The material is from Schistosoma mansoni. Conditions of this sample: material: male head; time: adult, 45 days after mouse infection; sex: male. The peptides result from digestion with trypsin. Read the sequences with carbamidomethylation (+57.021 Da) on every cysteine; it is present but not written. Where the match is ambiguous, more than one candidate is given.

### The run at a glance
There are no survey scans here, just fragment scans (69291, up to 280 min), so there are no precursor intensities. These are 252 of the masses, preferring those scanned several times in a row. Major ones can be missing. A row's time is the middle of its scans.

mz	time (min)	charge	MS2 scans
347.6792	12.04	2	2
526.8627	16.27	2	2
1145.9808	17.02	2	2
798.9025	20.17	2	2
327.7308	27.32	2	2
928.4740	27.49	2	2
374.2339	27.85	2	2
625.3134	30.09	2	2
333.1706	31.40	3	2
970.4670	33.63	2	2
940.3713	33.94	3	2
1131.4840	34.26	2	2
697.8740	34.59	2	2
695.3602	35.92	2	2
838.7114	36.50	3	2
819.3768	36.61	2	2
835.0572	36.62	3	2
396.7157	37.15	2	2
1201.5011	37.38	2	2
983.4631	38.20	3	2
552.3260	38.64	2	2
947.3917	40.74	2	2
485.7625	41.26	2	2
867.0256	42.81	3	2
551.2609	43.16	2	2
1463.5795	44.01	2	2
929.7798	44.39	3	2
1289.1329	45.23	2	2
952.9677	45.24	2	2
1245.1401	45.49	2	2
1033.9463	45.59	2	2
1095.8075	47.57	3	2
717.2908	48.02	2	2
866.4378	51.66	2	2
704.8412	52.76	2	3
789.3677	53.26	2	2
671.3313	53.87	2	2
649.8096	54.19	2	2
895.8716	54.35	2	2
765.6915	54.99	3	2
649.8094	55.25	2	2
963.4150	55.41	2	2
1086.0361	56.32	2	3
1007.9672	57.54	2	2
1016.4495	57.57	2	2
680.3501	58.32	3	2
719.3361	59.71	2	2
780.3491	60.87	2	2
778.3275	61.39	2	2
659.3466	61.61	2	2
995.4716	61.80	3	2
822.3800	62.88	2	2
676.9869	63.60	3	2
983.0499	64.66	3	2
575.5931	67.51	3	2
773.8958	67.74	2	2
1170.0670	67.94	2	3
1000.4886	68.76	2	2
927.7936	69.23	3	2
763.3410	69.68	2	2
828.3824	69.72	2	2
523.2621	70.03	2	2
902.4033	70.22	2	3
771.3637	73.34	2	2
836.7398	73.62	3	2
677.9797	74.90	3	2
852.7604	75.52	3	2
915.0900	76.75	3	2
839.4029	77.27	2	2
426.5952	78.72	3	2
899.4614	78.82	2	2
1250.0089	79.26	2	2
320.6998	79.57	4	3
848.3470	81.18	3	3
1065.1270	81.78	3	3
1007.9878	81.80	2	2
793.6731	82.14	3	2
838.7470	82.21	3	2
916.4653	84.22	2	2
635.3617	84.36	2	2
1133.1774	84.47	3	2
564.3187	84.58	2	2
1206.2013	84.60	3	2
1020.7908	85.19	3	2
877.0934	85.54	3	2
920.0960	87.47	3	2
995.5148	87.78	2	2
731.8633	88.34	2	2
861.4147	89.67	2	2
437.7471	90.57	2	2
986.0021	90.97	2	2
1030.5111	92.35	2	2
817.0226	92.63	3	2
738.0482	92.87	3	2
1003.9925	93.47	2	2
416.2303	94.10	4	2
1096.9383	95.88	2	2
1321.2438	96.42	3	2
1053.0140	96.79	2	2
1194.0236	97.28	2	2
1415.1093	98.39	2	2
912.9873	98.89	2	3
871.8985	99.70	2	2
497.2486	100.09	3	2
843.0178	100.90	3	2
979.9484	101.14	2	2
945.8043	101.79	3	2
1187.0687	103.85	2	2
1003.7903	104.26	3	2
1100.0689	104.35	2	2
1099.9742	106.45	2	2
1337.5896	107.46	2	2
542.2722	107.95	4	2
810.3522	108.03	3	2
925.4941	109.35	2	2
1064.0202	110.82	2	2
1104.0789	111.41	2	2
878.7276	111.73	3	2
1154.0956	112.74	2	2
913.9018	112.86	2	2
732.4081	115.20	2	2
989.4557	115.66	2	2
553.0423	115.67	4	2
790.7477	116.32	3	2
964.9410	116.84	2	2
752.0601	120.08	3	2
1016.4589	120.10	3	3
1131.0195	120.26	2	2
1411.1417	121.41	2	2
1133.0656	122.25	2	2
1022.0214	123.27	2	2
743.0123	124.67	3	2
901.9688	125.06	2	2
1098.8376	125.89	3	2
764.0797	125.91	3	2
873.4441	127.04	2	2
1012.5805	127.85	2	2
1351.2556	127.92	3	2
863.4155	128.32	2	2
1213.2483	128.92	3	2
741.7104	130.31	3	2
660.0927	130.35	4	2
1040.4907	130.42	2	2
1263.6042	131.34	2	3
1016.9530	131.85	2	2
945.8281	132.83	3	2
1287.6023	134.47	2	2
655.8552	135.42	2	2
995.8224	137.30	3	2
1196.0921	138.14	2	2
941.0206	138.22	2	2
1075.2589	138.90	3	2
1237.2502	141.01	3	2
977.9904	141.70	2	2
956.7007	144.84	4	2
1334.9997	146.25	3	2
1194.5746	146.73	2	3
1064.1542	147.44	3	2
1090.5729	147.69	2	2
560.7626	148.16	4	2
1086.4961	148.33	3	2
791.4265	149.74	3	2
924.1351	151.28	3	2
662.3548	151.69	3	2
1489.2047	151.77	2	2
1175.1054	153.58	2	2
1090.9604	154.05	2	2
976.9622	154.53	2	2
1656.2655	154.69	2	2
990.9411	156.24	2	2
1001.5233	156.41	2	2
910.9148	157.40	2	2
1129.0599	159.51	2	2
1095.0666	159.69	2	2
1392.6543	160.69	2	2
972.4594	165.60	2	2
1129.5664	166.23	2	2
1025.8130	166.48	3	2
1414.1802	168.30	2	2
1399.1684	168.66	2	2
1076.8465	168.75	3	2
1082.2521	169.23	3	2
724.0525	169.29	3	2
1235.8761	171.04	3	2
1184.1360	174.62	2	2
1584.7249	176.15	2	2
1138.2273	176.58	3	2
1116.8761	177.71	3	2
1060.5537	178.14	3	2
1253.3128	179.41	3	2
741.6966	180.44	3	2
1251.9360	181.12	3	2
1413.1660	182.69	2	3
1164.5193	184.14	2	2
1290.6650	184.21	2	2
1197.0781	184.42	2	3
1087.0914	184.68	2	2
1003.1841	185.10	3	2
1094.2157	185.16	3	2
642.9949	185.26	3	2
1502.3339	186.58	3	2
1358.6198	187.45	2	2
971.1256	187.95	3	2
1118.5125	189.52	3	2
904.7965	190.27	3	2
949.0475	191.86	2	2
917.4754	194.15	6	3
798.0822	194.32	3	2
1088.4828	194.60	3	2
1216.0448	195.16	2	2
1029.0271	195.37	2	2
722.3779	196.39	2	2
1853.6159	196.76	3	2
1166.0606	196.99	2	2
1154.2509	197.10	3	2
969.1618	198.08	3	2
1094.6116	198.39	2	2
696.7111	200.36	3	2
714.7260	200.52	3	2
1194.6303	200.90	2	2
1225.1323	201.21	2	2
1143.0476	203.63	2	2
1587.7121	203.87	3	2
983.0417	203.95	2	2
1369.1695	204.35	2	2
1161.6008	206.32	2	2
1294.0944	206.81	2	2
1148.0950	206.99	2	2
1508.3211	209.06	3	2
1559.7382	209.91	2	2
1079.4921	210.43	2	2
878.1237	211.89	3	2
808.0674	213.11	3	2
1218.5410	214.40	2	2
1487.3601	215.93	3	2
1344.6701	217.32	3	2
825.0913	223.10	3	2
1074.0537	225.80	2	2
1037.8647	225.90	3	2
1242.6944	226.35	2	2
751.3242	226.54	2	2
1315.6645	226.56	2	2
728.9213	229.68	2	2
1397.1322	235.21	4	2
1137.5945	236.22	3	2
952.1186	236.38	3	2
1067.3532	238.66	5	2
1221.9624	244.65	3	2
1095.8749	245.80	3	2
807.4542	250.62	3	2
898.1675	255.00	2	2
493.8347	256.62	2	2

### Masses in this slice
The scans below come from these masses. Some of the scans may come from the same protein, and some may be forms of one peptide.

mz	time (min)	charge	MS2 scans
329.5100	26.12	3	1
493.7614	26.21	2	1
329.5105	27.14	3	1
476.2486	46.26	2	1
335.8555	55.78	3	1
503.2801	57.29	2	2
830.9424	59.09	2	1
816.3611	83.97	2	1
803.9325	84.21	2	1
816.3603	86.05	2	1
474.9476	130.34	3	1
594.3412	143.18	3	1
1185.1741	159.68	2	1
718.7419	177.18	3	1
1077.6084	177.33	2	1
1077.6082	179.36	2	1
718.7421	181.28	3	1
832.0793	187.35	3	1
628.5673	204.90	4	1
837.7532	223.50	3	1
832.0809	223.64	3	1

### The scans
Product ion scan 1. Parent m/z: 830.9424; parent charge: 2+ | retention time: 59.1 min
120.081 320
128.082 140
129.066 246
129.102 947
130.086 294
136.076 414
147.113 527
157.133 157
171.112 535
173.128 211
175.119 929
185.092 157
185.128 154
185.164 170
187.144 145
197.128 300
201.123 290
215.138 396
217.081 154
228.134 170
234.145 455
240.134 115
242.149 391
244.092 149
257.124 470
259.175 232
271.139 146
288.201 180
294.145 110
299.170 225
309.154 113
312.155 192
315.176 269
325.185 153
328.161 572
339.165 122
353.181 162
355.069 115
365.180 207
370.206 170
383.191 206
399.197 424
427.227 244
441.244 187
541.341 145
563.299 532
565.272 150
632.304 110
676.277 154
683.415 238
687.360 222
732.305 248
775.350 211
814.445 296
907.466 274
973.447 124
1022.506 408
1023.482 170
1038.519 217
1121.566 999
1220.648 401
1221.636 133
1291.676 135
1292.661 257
Peak annotations:
y1 +K	147.113
y2 +S	234.145
y5 +SEI	563.299
y8 +SEK	907.466
y9 +D	1022.506
y10 +V	1121.566
y11 +V	1220.648
y12 +A	1291.676
b2 +IG	171.112
b3 +A	242.149
b4 +Q	370.206
b5 +A	441.244
y1-H2O	129.102
y1-NH3	130.086
b4-NH3	353.181
int. GAQ	257.124
int. AQA	271.139
int. QAV	299.170
int. GAQA	328.161
Peptide: IGAQAVVDSEKSEISK
Posterior probability: 99%
From: Voltage-dependent anion-selective channel,putative (G4M1U8)

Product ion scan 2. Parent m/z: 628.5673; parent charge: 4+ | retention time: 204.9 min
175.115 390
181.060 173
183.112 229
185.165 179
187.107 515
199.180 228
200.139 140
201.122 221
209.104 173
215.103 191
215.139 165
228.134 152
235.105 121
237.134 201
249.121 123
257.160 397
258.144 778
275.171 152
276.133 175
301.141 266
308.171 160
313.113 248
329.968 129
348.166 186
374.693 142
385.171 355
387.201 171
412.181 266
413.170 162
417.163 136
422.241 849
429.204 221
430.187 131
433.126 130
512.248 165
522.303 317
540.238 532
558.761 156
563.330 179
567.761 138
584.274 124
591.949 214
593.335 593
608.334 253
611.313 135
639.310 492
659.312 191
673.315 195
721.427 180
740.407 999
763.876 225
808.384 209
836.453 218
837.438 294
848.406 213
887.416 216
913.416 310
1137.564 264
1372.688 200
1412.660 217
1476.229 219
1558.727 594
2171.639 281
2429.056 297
Peak annotations:
y2 +QK	275.171
y3 +F	422.241
y5 +SV	608.334
y6 +L	721.427
y7 +D	836.453
y10 +SDV	1137.564
b4	430.187
y2-H2O	257.160
y2-NH3	258.144
b3-H2O	313.113
b4-H2O	412.181
b4-NH3	413.170
b5-H2O	540.238
b6-H2O	639.310
b8-NH3	848.406
b15-H2O	1558.727
b17-NH3(2+)	887.416
int. VHA	308.171
int. SDVD	417.163
Peptide: QSDVQVHATLTGHSDVDLSVFQK
Posterior probability: 90%
From: Voltage-dependent anion-selective channel,putative (G4M1U8)

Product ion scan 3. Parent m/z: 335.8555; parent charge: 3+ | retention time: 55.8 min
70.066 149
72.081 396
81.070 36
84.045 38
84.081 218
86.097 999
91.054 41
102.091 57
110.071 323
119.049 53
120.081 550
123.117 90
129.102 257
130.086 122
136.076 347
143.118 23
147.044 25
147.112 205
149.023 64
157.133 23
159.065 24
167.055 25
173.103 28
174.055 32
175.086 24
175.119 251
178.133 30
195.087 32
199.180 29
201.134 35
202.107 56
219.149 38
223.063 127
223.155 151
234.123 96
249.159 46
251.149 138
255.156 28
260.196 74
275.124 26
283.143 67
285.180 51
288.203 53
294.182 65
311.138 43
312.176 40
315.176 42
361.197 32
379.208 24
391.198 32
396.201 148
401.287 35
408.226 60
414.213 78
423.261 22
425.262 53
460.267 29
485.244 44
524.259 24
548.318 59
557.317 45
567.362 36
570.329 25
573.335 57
Peak annotations:
y1 +K	147.112
y2 +F	294.182
y3 +N	408.226
b2 +HI	251.149
b3 +Y	414.213
b4 +A	485.244
y1-H2O	129.102
y1-NH3	130.086
y3-NH3	391.198
b3-H2O	396.201
b4-H2O(2+)	234.123
a2	223.155
immonium K-NH3	84.081
immonium L/I	86.097
immonium H	110.071
immonium F	120.081
immonium Y	136.076
Peptide: HIYAINFK
Posterior probability: 99%
From: Voltage-dependent anion-selective channel,putative (G4M1U8)

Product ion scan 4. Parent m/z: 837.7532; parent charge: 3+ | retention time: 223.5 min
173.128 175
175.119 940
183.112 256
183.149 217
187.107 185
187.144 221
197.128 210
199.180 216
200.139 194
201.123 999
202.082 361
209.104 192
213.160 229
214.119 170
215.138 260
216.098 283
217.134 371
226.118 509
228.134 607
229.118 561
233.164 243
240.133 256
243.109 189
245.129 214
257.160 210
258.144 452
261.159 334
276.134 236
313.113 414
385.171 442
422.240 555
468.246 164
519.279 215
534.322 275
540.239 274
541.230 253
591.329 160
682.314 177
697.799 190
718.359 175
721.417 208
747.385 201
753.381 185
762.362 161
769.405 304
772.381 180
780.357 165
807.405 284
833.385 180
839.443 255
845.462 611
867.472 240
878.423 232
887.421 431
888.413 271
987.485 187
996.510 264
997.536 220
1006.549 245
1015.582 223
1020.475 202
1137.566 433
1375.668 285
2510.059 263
The same neutral mass as scan 2, at another charge, but 19 min later. Shared peaks include that scan's y3, y6 and y10.
Peak annotations:
y3 +FQK	422.240
y4(2+) +V	261.159
y6 +LS	721.417
y10	1137.566
b2 +QS	216.098
y2-H2O	257.160
y2-NH3	258.144
b3-H2O	313.113
b5-H2O	540.239
b5-NH3	541.230
b15-NH3(2+)	780.357
b17-NH3(2+)	887.421
Peptide: QSDVQVHATLTGHSDVDLSVFQK
Posterior probability: 60%
From: Voltage-dependent anion-selective channel,putative (G4M1U8), if the peptide is right

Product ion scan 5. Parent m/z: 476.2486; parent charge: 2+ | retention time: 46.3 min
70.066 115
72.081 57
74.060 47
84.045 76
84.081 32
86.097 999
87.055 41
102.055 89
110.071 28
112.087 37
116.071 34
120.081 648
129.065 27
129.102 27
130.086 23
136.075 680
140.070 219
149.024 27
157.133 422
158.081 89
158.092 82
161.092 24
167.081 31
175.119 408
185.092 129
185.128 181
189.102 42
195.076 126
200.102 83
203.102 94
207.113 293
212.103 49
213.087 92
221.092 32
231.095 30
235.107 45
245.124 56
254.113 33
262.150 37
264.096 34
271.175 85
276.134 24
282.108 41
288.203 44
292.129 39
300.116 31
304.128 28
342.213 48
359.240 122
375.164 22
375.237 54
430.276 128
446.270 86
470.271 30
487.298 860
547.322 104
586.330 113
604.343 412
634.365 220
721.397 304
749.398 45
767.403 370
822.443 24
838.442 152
Peak annotations:
y1 +R	175.119
y2 +L	288.203
y3 +A	359.240
y4 +A	430.276
y5 +G	487.298
y6 +F	634.365
y7 +S	721.397
y8 +T	822.443
b2 +ET	231.095
y1-NH3	158.092
y2-NH3	271.175
y3-NH3	342.213
y5-NH3	470.271
b2-H2O	213.087
b3-H2O	300.116
a1	102.055
a2	203.102
int. GA	129.065
int. AL-CO	157.133
int. AL	185.128
int. GAA	200.102
int. SF-CO	207.113
int. SF	235.107
int. FGA	276.134
int. SFG	292.129
immonium T	74.060
immonium E-H2O	84.045
immonium L/I	86.097
immonium R-NH3	112.087
immonium F	120.081
Peptide: ETSFGAALR
Posterior probability: 99%
From: Voltage-dependent anion-selective channel,putative (G4M1U8)

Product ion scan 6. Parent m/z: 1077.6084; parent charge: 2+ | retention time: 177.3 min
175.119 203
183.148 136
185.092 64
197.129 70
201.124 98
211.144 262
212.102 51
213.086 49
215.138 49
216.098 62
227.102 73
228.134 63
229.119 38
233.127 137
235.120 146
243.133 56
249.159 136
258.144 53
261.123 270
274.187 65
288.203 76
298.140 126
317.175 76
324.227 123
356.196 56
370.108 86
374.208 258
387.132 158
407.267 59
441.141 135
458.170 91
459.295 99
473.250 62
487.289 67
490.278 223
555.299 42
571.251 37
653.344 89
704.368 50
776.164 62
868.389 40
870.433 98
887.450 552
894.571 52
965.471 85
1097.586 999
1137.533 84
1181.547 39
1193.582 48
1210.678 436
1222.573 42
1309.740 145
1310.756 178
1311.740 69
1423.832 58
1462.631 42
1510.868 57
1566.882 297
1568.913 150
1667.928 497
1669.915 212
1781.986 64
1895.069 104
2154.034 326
Peak annotations:
y1 +R	175.119
y4 +PAF	490.278
y5 +Y	653.344
y7 +PH	887.450
y9 +PI	1097.586
y10 +L	1210.678
y11 +V	1309.740
y14 +GSL	1566.882
y15 +T	1667.928
b2 +YP	261.123
b3 +L	374.208
b4 +I	487.289
y4-NH3	473.250
y7-NH3	870.433
b3-H2O	356.196
a2	233.127
a4	459.295
int. PL-CO	183.148
int. IT-H2O	197.129
int. SL	201.124
int. PL	211.144
int. IT	215.138
int. PH	235.120
int. GSL	258.144
int. PLI	324.227
Peptide: YPLITGSLVLPIPHYPAFR
Posterior probability: 99%
From: Voltage-dependent anion-selective channel,putative (G4M1U8)

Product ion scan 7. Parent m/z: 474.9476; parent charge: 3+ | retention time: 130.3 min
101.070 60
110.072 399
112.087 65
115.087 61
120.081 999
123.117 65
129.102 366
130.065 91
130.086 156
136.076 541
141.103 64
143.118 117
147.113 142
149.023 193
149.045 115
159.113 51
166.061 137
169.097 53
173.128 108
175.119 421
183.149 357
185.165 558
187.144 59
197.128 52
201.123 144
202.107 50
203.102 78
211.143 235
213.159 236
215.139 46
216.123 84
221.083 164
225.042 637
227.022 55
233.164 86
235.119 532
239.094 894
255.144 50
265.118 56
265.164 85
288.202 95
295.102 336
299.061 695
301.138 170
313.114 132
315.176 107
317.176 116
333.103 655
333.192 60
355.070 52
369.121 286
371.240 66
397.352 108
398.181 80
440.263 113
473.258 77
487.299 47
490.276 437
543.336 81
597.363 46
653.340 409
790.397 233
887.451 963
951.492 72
Compared with scan 6, the neutral mass is about 731.38 Da lighter. Shared peaks include scan 6's y1, y4, y5 and y7.
Peak annotations:
y1 +R	175.119
y4 +PAF	490.276
y5 +Y	653.340
y6 +H	790.397
y7 +P	887.451
b2 +LV	213.159
a2	185.165
int. PHY	398.181
immonium H	110.072
immonium R-NH3	112.087
immonium F	120.081
immonium Y	136.076
Peptide: LVLPIPHYPAFR
Posterior probability: 99%
From: Voltage-dependent anion-selective channel,putative (G4M1U8)

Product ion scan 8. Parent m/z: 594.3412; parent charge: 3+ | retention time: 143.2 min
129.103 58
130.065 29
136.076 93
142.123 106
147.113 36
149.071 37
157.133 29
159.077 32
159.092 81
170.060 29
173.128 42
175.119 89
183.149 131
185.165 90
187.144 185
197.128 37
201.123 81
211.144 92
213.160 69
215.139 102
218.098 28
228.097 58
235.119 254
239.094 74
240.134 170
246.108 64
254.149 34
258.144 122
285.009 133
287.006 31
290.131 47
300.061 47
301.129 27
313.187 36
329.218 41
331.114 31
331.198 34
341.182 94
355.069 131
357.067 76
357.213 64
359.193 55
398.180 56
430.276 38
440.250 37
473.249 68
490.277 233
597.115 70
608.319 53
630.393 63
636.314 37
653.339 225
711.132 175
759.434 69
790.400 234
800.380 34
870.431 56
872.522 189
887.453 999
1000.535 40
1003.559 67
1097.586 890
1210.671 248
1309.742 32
Compared with scan 7, this peptide measures about 358.18 Da heavier. The peaks in common include scan 7's y1, y4, y5, y6 and y7.
Peak annotations:
y1 +R	175.119
y4 +PAF	490.277
y5 +Y	653.339
y6 +H	790.400
y7 +P	887.453
y8 +I	1000.535
y9 +P	1097.586
y10 +L	1210.671
y11 +V	1309.742
b2 +IT	215.139
b4 +GS	359.193
y4-NH3	473.249
y5-NH3	636.314
y7-NH3	870.431
b2-H2O	197.128
b3-H2O	254.149
b4-H2O	341.182
a2	187.144
a4	331.198
int. TG	159.077
int. SL-CO	173.128
int. LP-CO	183.149
int. LV-CO	185.165
int. SL	201.123
int. LP	211.144
int. LV	213.160
int. TGS-H2O	228.097
int. PH	235.119
int. GSL-H2O	240.134
int. TGS	246.108
int. GSL	258.144
int. HY	301.129
int. GSLV	357.213
int. PHY	398.180
int. PIPHY	608.319
immonium Y	136.076
Peptide: ITGSLVLPIPHYPAFR
Posterior probability: 99%
From: Voltage-dependent anion-selective channel,putative (G4M1U8)

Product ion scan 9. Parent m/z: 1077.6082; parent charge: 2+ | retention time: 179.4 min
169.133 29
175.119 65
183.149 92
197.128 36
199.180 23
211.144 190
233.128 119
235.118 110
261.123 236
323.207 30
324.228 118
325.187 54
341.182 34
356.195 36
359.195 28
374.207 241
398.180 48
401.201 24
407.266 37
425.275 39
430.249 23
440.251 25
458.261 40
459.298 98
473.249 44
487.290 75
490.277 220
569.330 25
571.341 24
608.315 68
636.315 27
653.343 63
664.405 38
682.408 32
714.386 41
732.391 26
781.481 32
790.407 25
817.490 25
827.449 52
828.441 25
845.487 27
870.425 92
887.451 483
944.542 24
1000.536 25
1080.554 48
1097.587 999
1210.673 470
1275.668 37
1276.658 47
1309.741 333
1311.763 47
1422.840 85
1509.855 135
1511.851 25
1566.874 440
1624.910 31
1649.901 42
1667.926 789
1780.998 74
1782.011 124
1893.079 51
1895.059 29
The same precursor as scan 6, but 2 min later. The peaks in common include scan 6's y4, y5, y7, y9, y10, y11, y14 and y15.
Peak annotations:
y1 +R	175.119
y4 +PAF	490.277
y5 +Y	653.343
y7 +PH	887.451
y8 +I	1000.536
y9 +P	1097.587
y10 +L	1210.673
y11 +V	1309.741
y13 +SL	1509.855
y14 +G	1566.874
y15 +T	1667.926
y16 +I	1780.998
b2 +YP	261.123
b3 +L	374.207
b4 +I	487.290
b7 +TGS	732.391
b9 +LV	944.542
y4-NH3	473.249
y5-NH3	636.315
y7-NH3	870.425
y9-NH3	1080.554
y15-H2O	1649.901
b3-H2O	356.195
b7-H2O	714.386
a2	233.128
a4	459.298
int. PL-CO	183.149
int. PL	211.144
int. PH	235.118
int. PLI	324.228
int. ITGS	359.195
int. PHY	398.180
int. PLIT	425.275
int. PLITGS	569.330
int. PIPHY	608.315
y16+i	1782.011
Peptide: YPLITGSLVLPIPHYPAFR
Posterior probability: 99%
From: Voltage-dependent anion-selective channel,putative (G4M1U8)

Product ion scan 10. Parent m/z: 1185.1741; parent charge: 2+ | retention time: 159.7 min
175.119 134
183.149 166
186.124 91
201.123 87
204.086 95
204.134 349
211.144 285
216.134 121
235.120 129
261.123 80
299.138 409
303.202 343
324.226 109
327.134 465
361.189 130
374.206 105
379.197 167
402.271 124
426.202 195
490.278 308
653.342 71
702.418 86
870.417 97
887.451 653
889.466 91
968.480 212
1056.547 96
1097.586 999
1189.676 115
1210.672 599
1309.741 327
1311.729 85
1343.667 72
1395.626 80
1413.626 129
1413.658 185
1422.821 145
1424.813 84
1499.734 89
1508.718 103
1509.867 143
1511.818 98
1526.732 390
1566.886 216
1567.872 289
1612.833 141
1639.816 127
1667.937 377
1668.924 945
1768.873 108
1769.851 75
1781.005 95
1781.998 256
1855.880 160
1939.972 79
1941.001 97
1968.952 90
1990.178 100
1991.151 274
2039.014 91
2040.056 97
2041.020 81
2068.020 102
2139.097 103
Against scan 6, this peptide measures about 215.13 Da heavier. The peaks in common include scan 6's y4, y5, y7, y9, y10, y11, y14 and y15. Moved by the same mass: that scan's b4 to 702.418 (b6 here).
Peak annotations:
y1 +R	175.119
y4 +PAF	490.278
y5 +Y	653.342
y7 +PH	887.451
y9 +PI	1097.586
y10 +L	1210.672
y11 +V	1309.741
y12 +L	1422.821
y13 +S	1509.867
y14 +G	1566.886
y15 +T	1667.937
y16 +I	1781.005
y18 +PL	1991.151
b2 +SK	216.134
b3 +Y	379.197
b6 +PLI	702.418
y7-NH3	870.417
b3-H2O	361.189
int. PLI	324.226
int. YPL	374.206
Peptide: SKYPLITGSLVLPIPHYPAFR
Posterior probability: 99%
From: Voltage-dependent anion-selective channel,putative (G4M1U8)
Probable second peptide in the scan: YYVATDVRPTCSLLESLVVGK (2+), giving y2 204.134, y3 303.202, b2 327.134, y4 402.271, b3 426.202, b8 968.480, b13 1526.732, b14 1639.816, b16 1855.880

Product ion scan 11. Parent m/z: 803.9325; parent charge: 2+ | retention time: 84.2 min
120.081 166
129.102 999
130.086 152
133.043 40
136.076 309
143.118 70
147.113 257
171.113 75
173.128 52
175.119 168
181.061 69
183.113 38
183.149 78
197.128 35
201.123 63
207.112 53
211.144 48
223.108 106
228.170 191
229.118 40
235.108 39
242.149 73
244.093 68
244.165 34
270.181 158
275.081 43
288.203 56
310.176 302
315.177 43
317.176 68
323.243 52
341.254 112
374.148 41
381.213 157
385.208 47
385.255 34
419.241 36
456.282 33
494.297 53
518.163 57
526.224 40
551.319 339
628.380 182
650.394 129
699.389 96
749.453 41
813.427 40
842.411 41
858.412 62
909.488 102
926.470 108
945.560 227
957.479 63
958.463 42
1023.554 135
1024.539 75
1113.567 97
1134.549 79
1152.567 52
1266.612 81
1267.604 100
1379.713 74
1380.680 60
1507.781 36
Peak annotations:
y1 +K	147.113
y2 +Y	310.176
y3 +A	381.213
y4 +L	494.297
y5 +G	551.319
y7 +VV	749.453
y8 +C	909.488
y11 +DQN	1266.612
y13 +KI	1507.781
b2 +VK	228.170
b3 +I	341.254
b4 +D	456.282
b7 +QNC	858.412
b8 +V	957.479
b10 +VG	1113.567
y1-H2O	129.102
y1-NH3	130.086
b2-NH3	211.144
b3-H2O	323.243
int. GL-CO	143.118
int. GL	171.113
int. ID-CO	201.123
int. AY-CO	207.112
int. ID	229.118
int. AY	235.108
int. GLA	242.149
int. DQ	244.093
int. VGL	270.181
int. NC	275.081
int. NCV	374.148
int. DQNC	518.163
immonium C(cam)	133.043
immonium Y	136.076
Peptide: VKIDQNCVVGLAYK
Posterior probability: 99%
From: Voltage-dependent anion-selective channel,putative (G4M1U8)

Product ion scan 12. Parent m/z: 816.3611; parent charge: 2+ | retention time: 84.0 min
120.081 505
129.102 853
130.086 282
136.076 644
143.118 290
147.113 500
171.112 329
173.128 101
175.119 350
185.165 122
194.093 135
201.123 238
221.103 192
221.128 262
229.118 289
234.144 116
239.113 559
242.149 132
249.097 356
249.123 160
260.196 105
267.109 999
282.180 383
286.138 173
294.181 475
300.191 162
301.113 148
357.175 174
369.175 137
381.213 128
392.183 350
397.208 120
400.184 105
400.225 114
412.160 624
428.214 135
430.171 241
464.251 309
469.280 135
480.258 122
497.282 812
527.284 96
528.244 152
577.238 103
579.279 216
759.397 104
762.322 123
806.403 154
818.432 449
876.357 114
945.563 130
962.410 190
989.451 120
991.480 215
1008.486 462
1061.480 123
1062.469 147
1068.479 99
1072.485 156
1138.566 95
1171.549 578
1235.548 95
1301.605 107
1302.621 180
Peak annotations:
y1 +K	147.113
y2 +F	294.181
y3 +S	381.213
y4 +M[+15.9949]	528.244
b2 +HE	267.109
b3 +Y	430.171
b4 +F	577.238
b6 +NA	762.322
b7 +N	876.357
b8 +L	989.451
y1-H2O	129.102
y1-NH3	130.086
y4-CH4SO	464.251
y5-CH4SO	579.279
y7-CH4SO	806.403
y9-CH4SO	991.480
b2-H2O	249.097
b3-H2O	412.160
a2	239.113
immonium F	120.081
immonium Y	136.076
Peptide: HEYFNANLDM[+15.9949]SFK
Posterior probability: 99%
From: Voltage-dependent anion-selective channel,putative (G4M1U8)
Probable second peptide in the scan: AVADNVVSSDEFYSK (2+), giving b2 171.112, y2 234.144, b3 242.149, b4 357.175, y3 397.208, y8 962.410, y9 1061.480

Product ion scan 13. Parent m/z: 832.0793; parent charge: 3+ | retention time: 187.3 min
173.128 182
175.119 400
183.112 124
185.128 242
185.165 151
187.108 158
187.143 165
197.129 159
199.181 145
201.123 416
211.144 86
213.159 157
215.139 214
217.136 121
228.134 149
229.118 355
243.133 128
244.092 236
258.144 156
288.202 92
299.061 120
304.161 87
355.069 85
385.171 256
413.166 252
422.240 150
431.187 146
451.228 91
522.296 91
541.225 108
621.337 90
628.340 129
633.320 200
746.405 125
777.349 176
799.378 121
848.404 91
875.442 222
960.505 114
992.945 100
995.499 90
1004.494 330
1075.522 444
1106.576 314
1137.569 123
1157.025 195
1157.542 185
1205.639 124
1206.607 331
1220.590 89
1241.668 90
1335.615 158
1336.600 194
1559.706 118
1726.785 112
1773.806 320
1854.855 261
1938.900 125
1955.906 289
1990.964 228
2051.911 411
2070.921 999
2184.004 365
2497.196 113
Against scan 2, this peptide measures about 17.02 Da lighter. Shared peaks include that scan's y3 and y10. Moved by the same mass: scan 2's b4 to 413.166.
Peak annotations:
y3 +FQK	422.240
y10	1137.569
b4	413.166
b5 +Q	541.225
b7 +VH	777.349
b12	1220.590
b15 +HSD	1559.706
b17 +VD	1773.806
y2-NH3	258.144
b19-H2O	1955.906
a4	385.171
Peptide: [-17.0265]-QSDVQVHATLTGHSDVDLSVFQK
Posterior probability: 90%
From: Voltage-dependent anion-selective channel,putative (G4M1U8)

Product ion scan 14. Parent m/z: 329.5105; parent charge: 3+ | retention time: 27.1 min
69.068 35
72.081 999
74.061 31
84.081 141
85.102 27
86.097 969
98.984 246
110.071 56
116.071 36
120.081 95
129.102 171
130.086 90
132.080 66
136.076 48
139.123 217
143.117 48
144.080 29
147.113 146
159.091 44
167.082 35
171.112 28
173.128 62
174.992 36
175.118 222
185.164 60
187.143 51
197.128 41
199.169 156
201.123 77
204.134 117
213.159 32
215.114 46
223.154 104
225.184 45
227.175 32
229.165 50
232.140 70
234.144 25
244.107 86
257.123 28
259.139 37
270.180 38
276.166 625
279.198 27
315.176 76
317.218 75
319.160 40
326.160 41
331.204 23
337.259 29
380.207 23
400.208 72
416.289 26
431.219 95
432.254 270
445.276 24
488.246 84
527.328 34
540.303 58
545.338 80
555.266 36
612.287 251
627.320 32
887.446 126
Peak annotations:
y1 +R	175.118
y2 +T	276.166
y4 +PD	488.246
y7 +GWR	887.446
y2-NH3	259.139
y5-NH3	627.320
a2	129.102
a3	315.176
int. GWR	400.208
int. WRPD	555.266
immonium V	72.081
immonium T	74.061
immonium W	159.091
Peptide: VGWRPDTR
Posterior probability: 95%
From: Voltage-dependent anion-selective channel,putative (G4M1U8)

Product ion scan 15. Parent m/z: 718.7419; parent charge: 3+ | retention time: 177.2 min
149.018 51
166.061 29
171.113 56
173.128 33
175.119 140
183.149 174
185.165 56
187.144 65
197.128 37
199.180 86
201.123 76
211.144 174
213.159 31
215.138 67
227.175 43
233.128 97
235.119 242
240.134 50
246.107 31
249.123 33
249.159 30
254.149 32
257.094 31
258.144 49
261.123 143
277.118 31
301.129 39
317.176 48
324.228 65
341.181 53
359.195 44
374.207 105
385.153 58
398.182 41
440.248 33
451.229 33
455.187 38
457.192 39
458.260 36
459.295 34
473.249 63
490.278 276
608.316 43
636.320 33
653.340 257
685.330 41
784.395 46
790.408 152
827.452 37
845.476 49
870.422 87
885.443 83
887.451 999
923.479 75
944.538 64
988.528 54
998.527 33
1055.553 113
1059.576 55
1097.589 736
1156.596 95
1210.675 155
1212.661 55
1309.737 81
The same neutral mass as scan 6, at another charge and at about the same time. The peaks in common include scan 6's b3, y1, y4, y5, y7, y9, y10 and y11.
Peak annotations:
y1 +R	175.119
y4 +PAF	490.278
y5 +Y	653.340
y7 +PH	887.451
y9 +PI	1097.589
y10 +L	1210.675
y11 +V	1309.737
b2 +YP	261.123
b3 +L	374.207
b8	845.476
b9 +V	944.538
y4-NH3	473.249
y5-NH3	636.320
y7-NH3	870.422
a2	233.128
int. SL-CO	173.128
int. PL-CO	183.149
int. LV-CO	185.165
int. IT-CO	187.144
int. IT-H2O	197.128
int. LI-CO	199.180
int. SL	201.123
int. PL	211.144
int. LV	213.159
int. IT	215.138
int. LI	227.175
int. PH	235.119
int. GSL-H2O	240.134
int. TGS	246.107
int. GSL	258.144
int. HY	301.129
int. PLI	324.228
int. ITGS	359.195
int. PHY	398.182
int. PIPHY	608.316
Peptide: YPLITGSLVLPIPHYPAFR
Posterior probability: 99%
From: Voltage-dependent anion-selective channel,putative (G4M1U8)

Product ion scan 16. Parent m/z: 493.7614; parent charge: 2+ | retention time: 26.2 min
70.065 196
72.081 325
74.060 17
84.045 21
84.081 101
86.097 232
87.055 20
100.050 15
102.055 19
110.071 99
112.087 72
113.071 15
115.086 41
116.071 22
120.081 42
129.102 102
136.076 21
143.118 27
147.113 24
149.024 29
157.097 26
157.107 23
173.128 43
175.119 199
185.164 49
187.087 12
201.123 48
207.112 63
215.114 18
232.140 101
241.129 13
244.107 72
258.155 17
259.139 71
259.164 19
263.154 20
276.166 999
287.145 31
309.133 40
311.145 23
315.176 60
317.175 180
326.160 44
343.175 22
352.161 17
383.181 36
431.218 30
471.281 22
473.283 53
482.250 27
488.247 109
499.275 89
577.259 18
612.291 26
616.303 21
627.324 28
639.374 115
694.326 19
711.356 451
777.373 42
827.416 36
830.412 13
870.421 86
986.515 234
The same neutral mass as scan 14, in a different charge state. The peaks in common include that scan's y1, y2 and y4.
Peak annotations:
y1 +R	175.119
y2 +T	276.166
y4 +PD	488.247
b2 +VG	157.097
b3 +W	343.175
b4 +R	499.275
b6 +PD	711.356
y1-H2O	157.107
y2-H2O	258.155
y2-NH3	259.139
y5-NH3	627.324
y7-NH3	870.421
b4-NH3	482.250
b6-NH3	694.326
a2	129.102
a3	315.176
a4	471.281
prec	986.515
int. GW	244.107
immonium P	70.065
immonium V	72.081
immonium T	74.060
immonium R-NH3	112.087
Peptide: VGWRPDTR
Posterior probability: 99%
From: Voltage-dependent anion-selective channel,putative (G4M1U8)

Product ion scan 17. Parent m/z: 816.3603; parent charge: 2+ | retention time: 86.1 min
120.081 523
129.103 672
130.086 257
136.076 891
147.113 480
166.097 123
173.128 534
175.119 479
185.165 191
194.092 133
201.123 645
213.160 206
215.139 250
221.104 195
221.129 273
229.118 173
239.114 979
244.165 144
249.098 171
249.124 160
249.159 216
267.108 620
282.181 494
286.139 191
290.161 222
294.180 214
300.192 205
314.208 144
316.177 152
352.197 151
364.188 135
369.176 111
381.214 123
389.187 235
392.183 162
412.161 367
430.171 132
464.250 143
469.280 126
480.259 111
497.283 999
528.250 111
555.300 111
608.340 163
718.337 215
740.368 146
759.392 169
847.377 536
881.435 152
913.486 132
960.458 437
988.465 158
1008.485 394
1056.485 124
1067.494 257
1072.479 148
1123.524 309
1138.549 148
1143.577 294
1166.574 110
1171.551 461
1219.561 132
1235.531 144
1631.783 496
The same precursor as scan 12, but 2 min later. Shared peaks include scan 12's b2, b3, y1, y2, y3 and y4.
Peak annotations:
y1 +K	147.113
y2 +F	294.180
y3 +S	381.214
y4 +M[+15.9949]	528.250
b2 +HE	267.108
b3 +Y	430.171
y1-H2O	129.103
y1-NH3	130.086
y3-NH3	364.188
y4-CH4SO	464.250
y10-CH4SO	1138.549
b2-H2O	249.098
b3-H2O	412.161
a2	239.114
immonium F	120.081
immonium Y	136.076
Peptide: HEYFNANLDM[+15.9949]SFK
Posterior probability: 99%
From: Voltage-dependent anion-selective channel,putative (G4M1U8)

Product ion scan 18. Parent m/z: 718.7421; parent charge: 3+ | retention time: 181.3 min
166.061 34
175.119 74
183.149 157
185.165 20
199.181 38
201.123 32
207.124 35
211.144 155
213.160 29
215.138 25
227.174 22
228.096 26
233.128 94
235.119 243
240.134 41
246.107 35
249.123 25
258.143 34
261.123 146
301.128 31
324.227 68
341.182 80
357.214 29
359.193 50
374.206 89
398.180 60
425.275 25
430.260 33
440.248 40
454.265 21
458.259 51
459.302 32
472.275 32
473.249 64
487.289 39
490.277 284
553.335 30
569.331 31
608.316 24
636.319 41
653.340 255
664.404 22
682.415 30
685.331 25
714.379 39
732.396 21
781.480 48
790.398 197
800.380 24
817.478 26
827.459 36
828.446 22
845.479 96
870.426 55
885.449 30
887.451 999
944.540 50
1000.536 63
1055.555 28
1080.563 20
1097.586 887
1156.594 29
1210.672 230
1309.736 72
The same precursor as scan 15, but 4 min later. Recurring here: that scan's b9, y1, y4, y5, y7, y9, y10 and y11.
Peak annotations:
y1 +R	175.119
y4 +PAF	490.277
y5 +Y	653.340
y6 +H	790.398
y7 +P	887.451
y8 +I	1000.536
y9 +P	1097.586
y10 +L	1210.672
y11 +V	1309.736
b2 +YP	261.123
b3 +L	374.206
b4 +I	487.289
b7 +TGS	732.396
b8 +L	845.479
b9 +V	944.540
y4-NH3	473.249
y5-NH3	636.319
y7-NH3	870.426
y9-NH3	1080.563
b7-H2O	714.379
b8-H2O	827.459
a2	233.128
a8	817.478
int. PL-CO	183.149
int. LV-CO	185.165
int. LI-CO	199.181
int. SL	201.123
int. PH-CO	207.124
int. PL	211.144
int. LV	213.160
int. IT	215.138
int. LI	227.174
int. TGS-H2O	228.096
int. PH	235.119
int. GSL-H2O	240.134
int. TGS	246.107
int. GSL	258.143
int. HY	301.128
int. PLI	324.227
int. GSLV	357.214
int. ITGS	359.193
int. PHY	398.180
int. PLIT	425.275
int. PLITGS	569.331
int. PIPHY	608.316
Peptide: YPLITGSLVLPIPHYPAFR
Posterior probability: 99%
From: Voltage-dependent anion-selective channel,putative (G4M1U8)

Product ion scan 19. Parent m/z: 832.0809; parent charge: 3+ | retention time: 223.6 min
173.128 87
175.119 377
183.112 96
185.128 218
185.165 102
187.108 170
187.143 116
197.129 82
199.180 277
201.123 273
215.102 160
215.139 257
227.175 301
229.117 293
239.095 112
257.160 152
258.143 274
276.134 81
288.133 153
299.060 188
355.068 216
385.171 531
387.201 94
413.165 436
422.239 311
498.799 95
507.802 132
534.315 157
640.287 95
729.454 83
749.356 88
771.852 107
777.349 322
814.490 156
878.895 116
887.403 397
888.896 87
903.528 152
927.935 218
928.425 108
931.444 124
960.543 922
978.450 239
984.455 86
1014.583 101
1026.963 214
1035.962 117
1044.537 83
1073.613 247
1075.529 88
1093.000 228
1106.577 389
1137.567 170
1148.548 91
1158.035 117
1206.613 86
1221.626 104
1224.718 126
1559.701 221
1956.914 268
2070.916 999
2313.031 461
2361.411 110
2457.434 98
The same precursor as scan 13, but 36 min later. Shared peaks include scan 13's b4, b7, b15, y3 and y10.
Peak annotations:
y3 +FQK	422.239
y10	1137.567
b4	413.165
b6 +QV	640.287
b7 +H	777.349
b15	1559.701
b17(2+) +VD	887.403
y2-H2O	257.160
y2-NH3	258.143
b17-NH3(2+)	878.895
b19-H2O(2+)	978.450
a4	385.171
a7	749.356
Peptide: [-17.0265]-QSDVQVHATLTGHSDVDLSVFQK
Posterior probability: 90%
From: Voltage-dependent anion-selective channel,putative (G4M1U8)

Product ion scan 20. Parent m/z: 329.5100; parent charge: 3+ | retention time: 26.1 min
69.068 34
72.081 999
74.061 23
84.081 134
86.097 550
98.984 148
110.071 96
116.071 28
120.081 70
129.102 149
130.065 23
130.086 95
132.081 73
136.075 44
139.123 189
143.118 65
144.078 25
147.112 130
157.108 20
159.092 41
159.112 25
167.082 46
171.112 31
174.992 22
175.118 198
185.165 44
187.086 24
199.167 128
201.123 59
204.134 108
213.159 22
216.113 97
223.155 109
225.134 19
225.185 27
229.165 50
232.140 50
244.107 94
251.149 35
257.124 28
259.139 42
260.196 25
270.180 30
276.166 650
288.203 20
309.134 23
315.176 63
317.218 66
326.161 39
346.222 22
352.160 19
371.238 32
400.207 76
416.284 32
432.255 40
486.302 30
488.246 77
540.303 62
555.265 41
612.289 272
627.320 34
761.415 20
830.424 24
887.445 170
The same neutral mass as scan 16, in a different charge state and at about the same time. Recurring here: scan 16's y1, y2 and y4.
Peak annotations:
y1 +R	175.118
y2 +T	276.166
y4 +PD	488.246
y6 +WR	830.424
y7 +G	887.445
y1-H2O	157.108
y2-NH3	259.139
y5-NH3	627.320
a2	129.102
int. GW-CO	216.113
int. GW	244.107
int. GWR	400.207
int. WRPD	555.265
immonium V	72.081
immonium T	74.061
immonium W	159.092
Peptide: VGWRPDTR
Posterior probability: 99%
From: Voltage-dependent anion-selective channel,putative (G4M1U8)

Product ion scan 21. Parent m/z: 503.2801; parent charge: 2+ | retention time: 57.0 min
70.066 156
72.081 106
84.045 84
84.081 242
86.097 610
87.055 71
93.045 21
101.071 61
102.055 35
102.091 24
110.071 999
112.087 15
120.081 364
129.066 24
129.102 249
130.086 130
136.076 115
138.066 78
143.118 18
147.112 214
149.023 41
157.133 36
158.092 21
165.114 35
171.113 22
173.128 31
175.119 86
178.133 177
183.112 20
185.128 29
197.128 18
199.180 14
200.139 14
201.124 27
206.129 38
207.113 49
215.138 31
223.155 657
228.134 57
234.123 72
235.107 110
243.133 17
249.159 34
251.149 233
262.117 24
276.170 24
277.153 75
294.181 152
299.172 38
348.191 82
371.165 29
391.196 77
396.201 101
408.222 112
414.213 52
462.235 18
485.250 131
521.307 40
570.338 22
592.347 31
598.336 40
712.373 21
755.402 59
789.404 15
The same neutral mass as scan 3, at another charge. Recurring here: scan 3's b2, b3, b4, y1, y2 and y3.
Peak annotations:
y1 +K	147.112
y2 +F	294.181
y3 +N	408.222
y4 +I	521.307
y5 +A	592.347
y6 +Y	755.402
b2 +HI	251.149
b3 +Y	414.213
b4 +A	485.250
b5 +I	598.336
b6 +N	712.373
y1-H2O	129.102
y1-NH3	130.086
y2-H2O	276.170
y2-NH3	277.153
y3-NH3	391.196
b3-H2O	396.201
b4-H2O(2+)	234.123
a2	223.155
a5	570.338
int. AI-CO	157.133
int. AI	185.128
int. IN-CO	200.139
int. YA-CO	207.113
int. IN	228.134
int. YA	235.107
int. NF	262.117
int. AIN	299.172
int. IYA	348.191
int. YAIN	462.235
immonium K-NH3	84.081
immonium L/I	86.097
immonium N	87.055
immonium H	110.071
immonium F	120.081
immonium Y	136.076
Peptide: HIYAINFK
Posterior probability: 99%
From: Voltage-dependent anion-selective channel,putative (G4M1U8)

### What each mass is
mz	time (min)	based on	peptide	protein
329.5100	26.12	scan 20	VGWRPDTR	Voltage-dependent anion-selective channel,putative (G4M1U8)
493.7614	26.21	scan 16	VGWRPDTR	Voltage-dependent anion-selective channel,putative (G4M1U8)
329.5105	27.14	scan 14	VGWRPDTR	Voltage-dependent anion-selective channel,putative (G4M1U8)
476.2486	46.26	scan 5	ETSFGAALR	Voltage-dependent anion-selective channel,putative (G4M1U8)
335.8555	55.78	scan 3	HIYAINFK	Voltage-dependent anion-selective channel,putative (G4M1U8)
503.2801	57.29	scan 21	HIYAINFK	Voltage-dependent anion-selective channel,putative (G4M1U8)
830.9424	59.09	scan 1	IGAQAVVDSEKSEISK	Voltage-dependent anion-selective channel,putative (G4M1U8)
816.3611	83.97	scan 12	HEYFNANLDM[+15.9949]SFK	Voltage-dependent anion-selective channel,putative (G4M1U8)
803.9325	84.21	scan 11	VKIDQNCVVGLAYK	Voltage-dependent anion-selective channel,putative (G4M1U8)
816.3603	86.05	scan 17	HEYFNANLDM[+15.9949]SFK	Voltage-dependent anion-selective channel,putative (G4M1U8)
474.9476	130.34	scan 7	LVLPIPHYPAFR	Voltage-dependent anion-selective channel,putative (G4M1U8)
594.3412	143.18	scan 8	ITGSLVLPIPHYPAFR	Voltage-dependent anion-selective channel,putative (G4M1U8)
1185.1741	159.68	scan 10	SKYPLITGSLVLPIPHYPAFR	Voltage-dependent anion-selective channel,putative (G4M1U8)
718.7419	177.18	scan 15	YPLITGSLVLPIPHYPAFR	Voltage-dependent anion-selective channel,putative (G4M1U8)
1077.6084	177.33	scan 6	YPLITGSLVLPIPHYPAFR	Voltage-dependent anion-selective channel,putative (G4M1U8)
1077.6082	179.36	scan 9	YPLITGSLVLPIPHYPAFR	Voltage-dependent anion-selective channel,putative (G4M1U8)
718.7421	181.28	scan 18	YPLITGSLVLPIPHYPAFR	Voltage-dependent anion-selective channel,putative (G4M1U8)
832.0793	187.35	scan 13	[-17.0265]-QSDVQVHATLTGHSDVDLSVFQK	Voltage-dependent anion-selective channel,putative (G4M1U8)
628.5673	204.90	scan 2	QSDVQVHATLTGHSDVDLSVFQK	Voltage-dependent anion-selective channel,putative (G4M1U8)
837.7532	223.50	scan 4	QSDVQVHATLTGHSDVDLSVFQK (uncertain)	Voltage-dependent anion-selective channel,putative (G4M1U8), if the peptide is right
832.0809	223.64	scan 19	[-17.0265]-QSDVQVHATLTGHSDVDLSVFQK	Voltage-dependent anion-selective channel,putative (G4M1U8)

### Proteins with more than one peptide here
- Scans 1, 2, 3, 5, 6, 7, 8, 9, 10, 11, 12, 13, 14, 15, 16, 17, 18, 19, 20 and 21: 11 peptides of Voltage-dependent anion-selective channel,putative (G4M1U8). These scans cover residues 117-197, 207-223 and 234-247 of its 282 residues. Scan 4 may belong here too.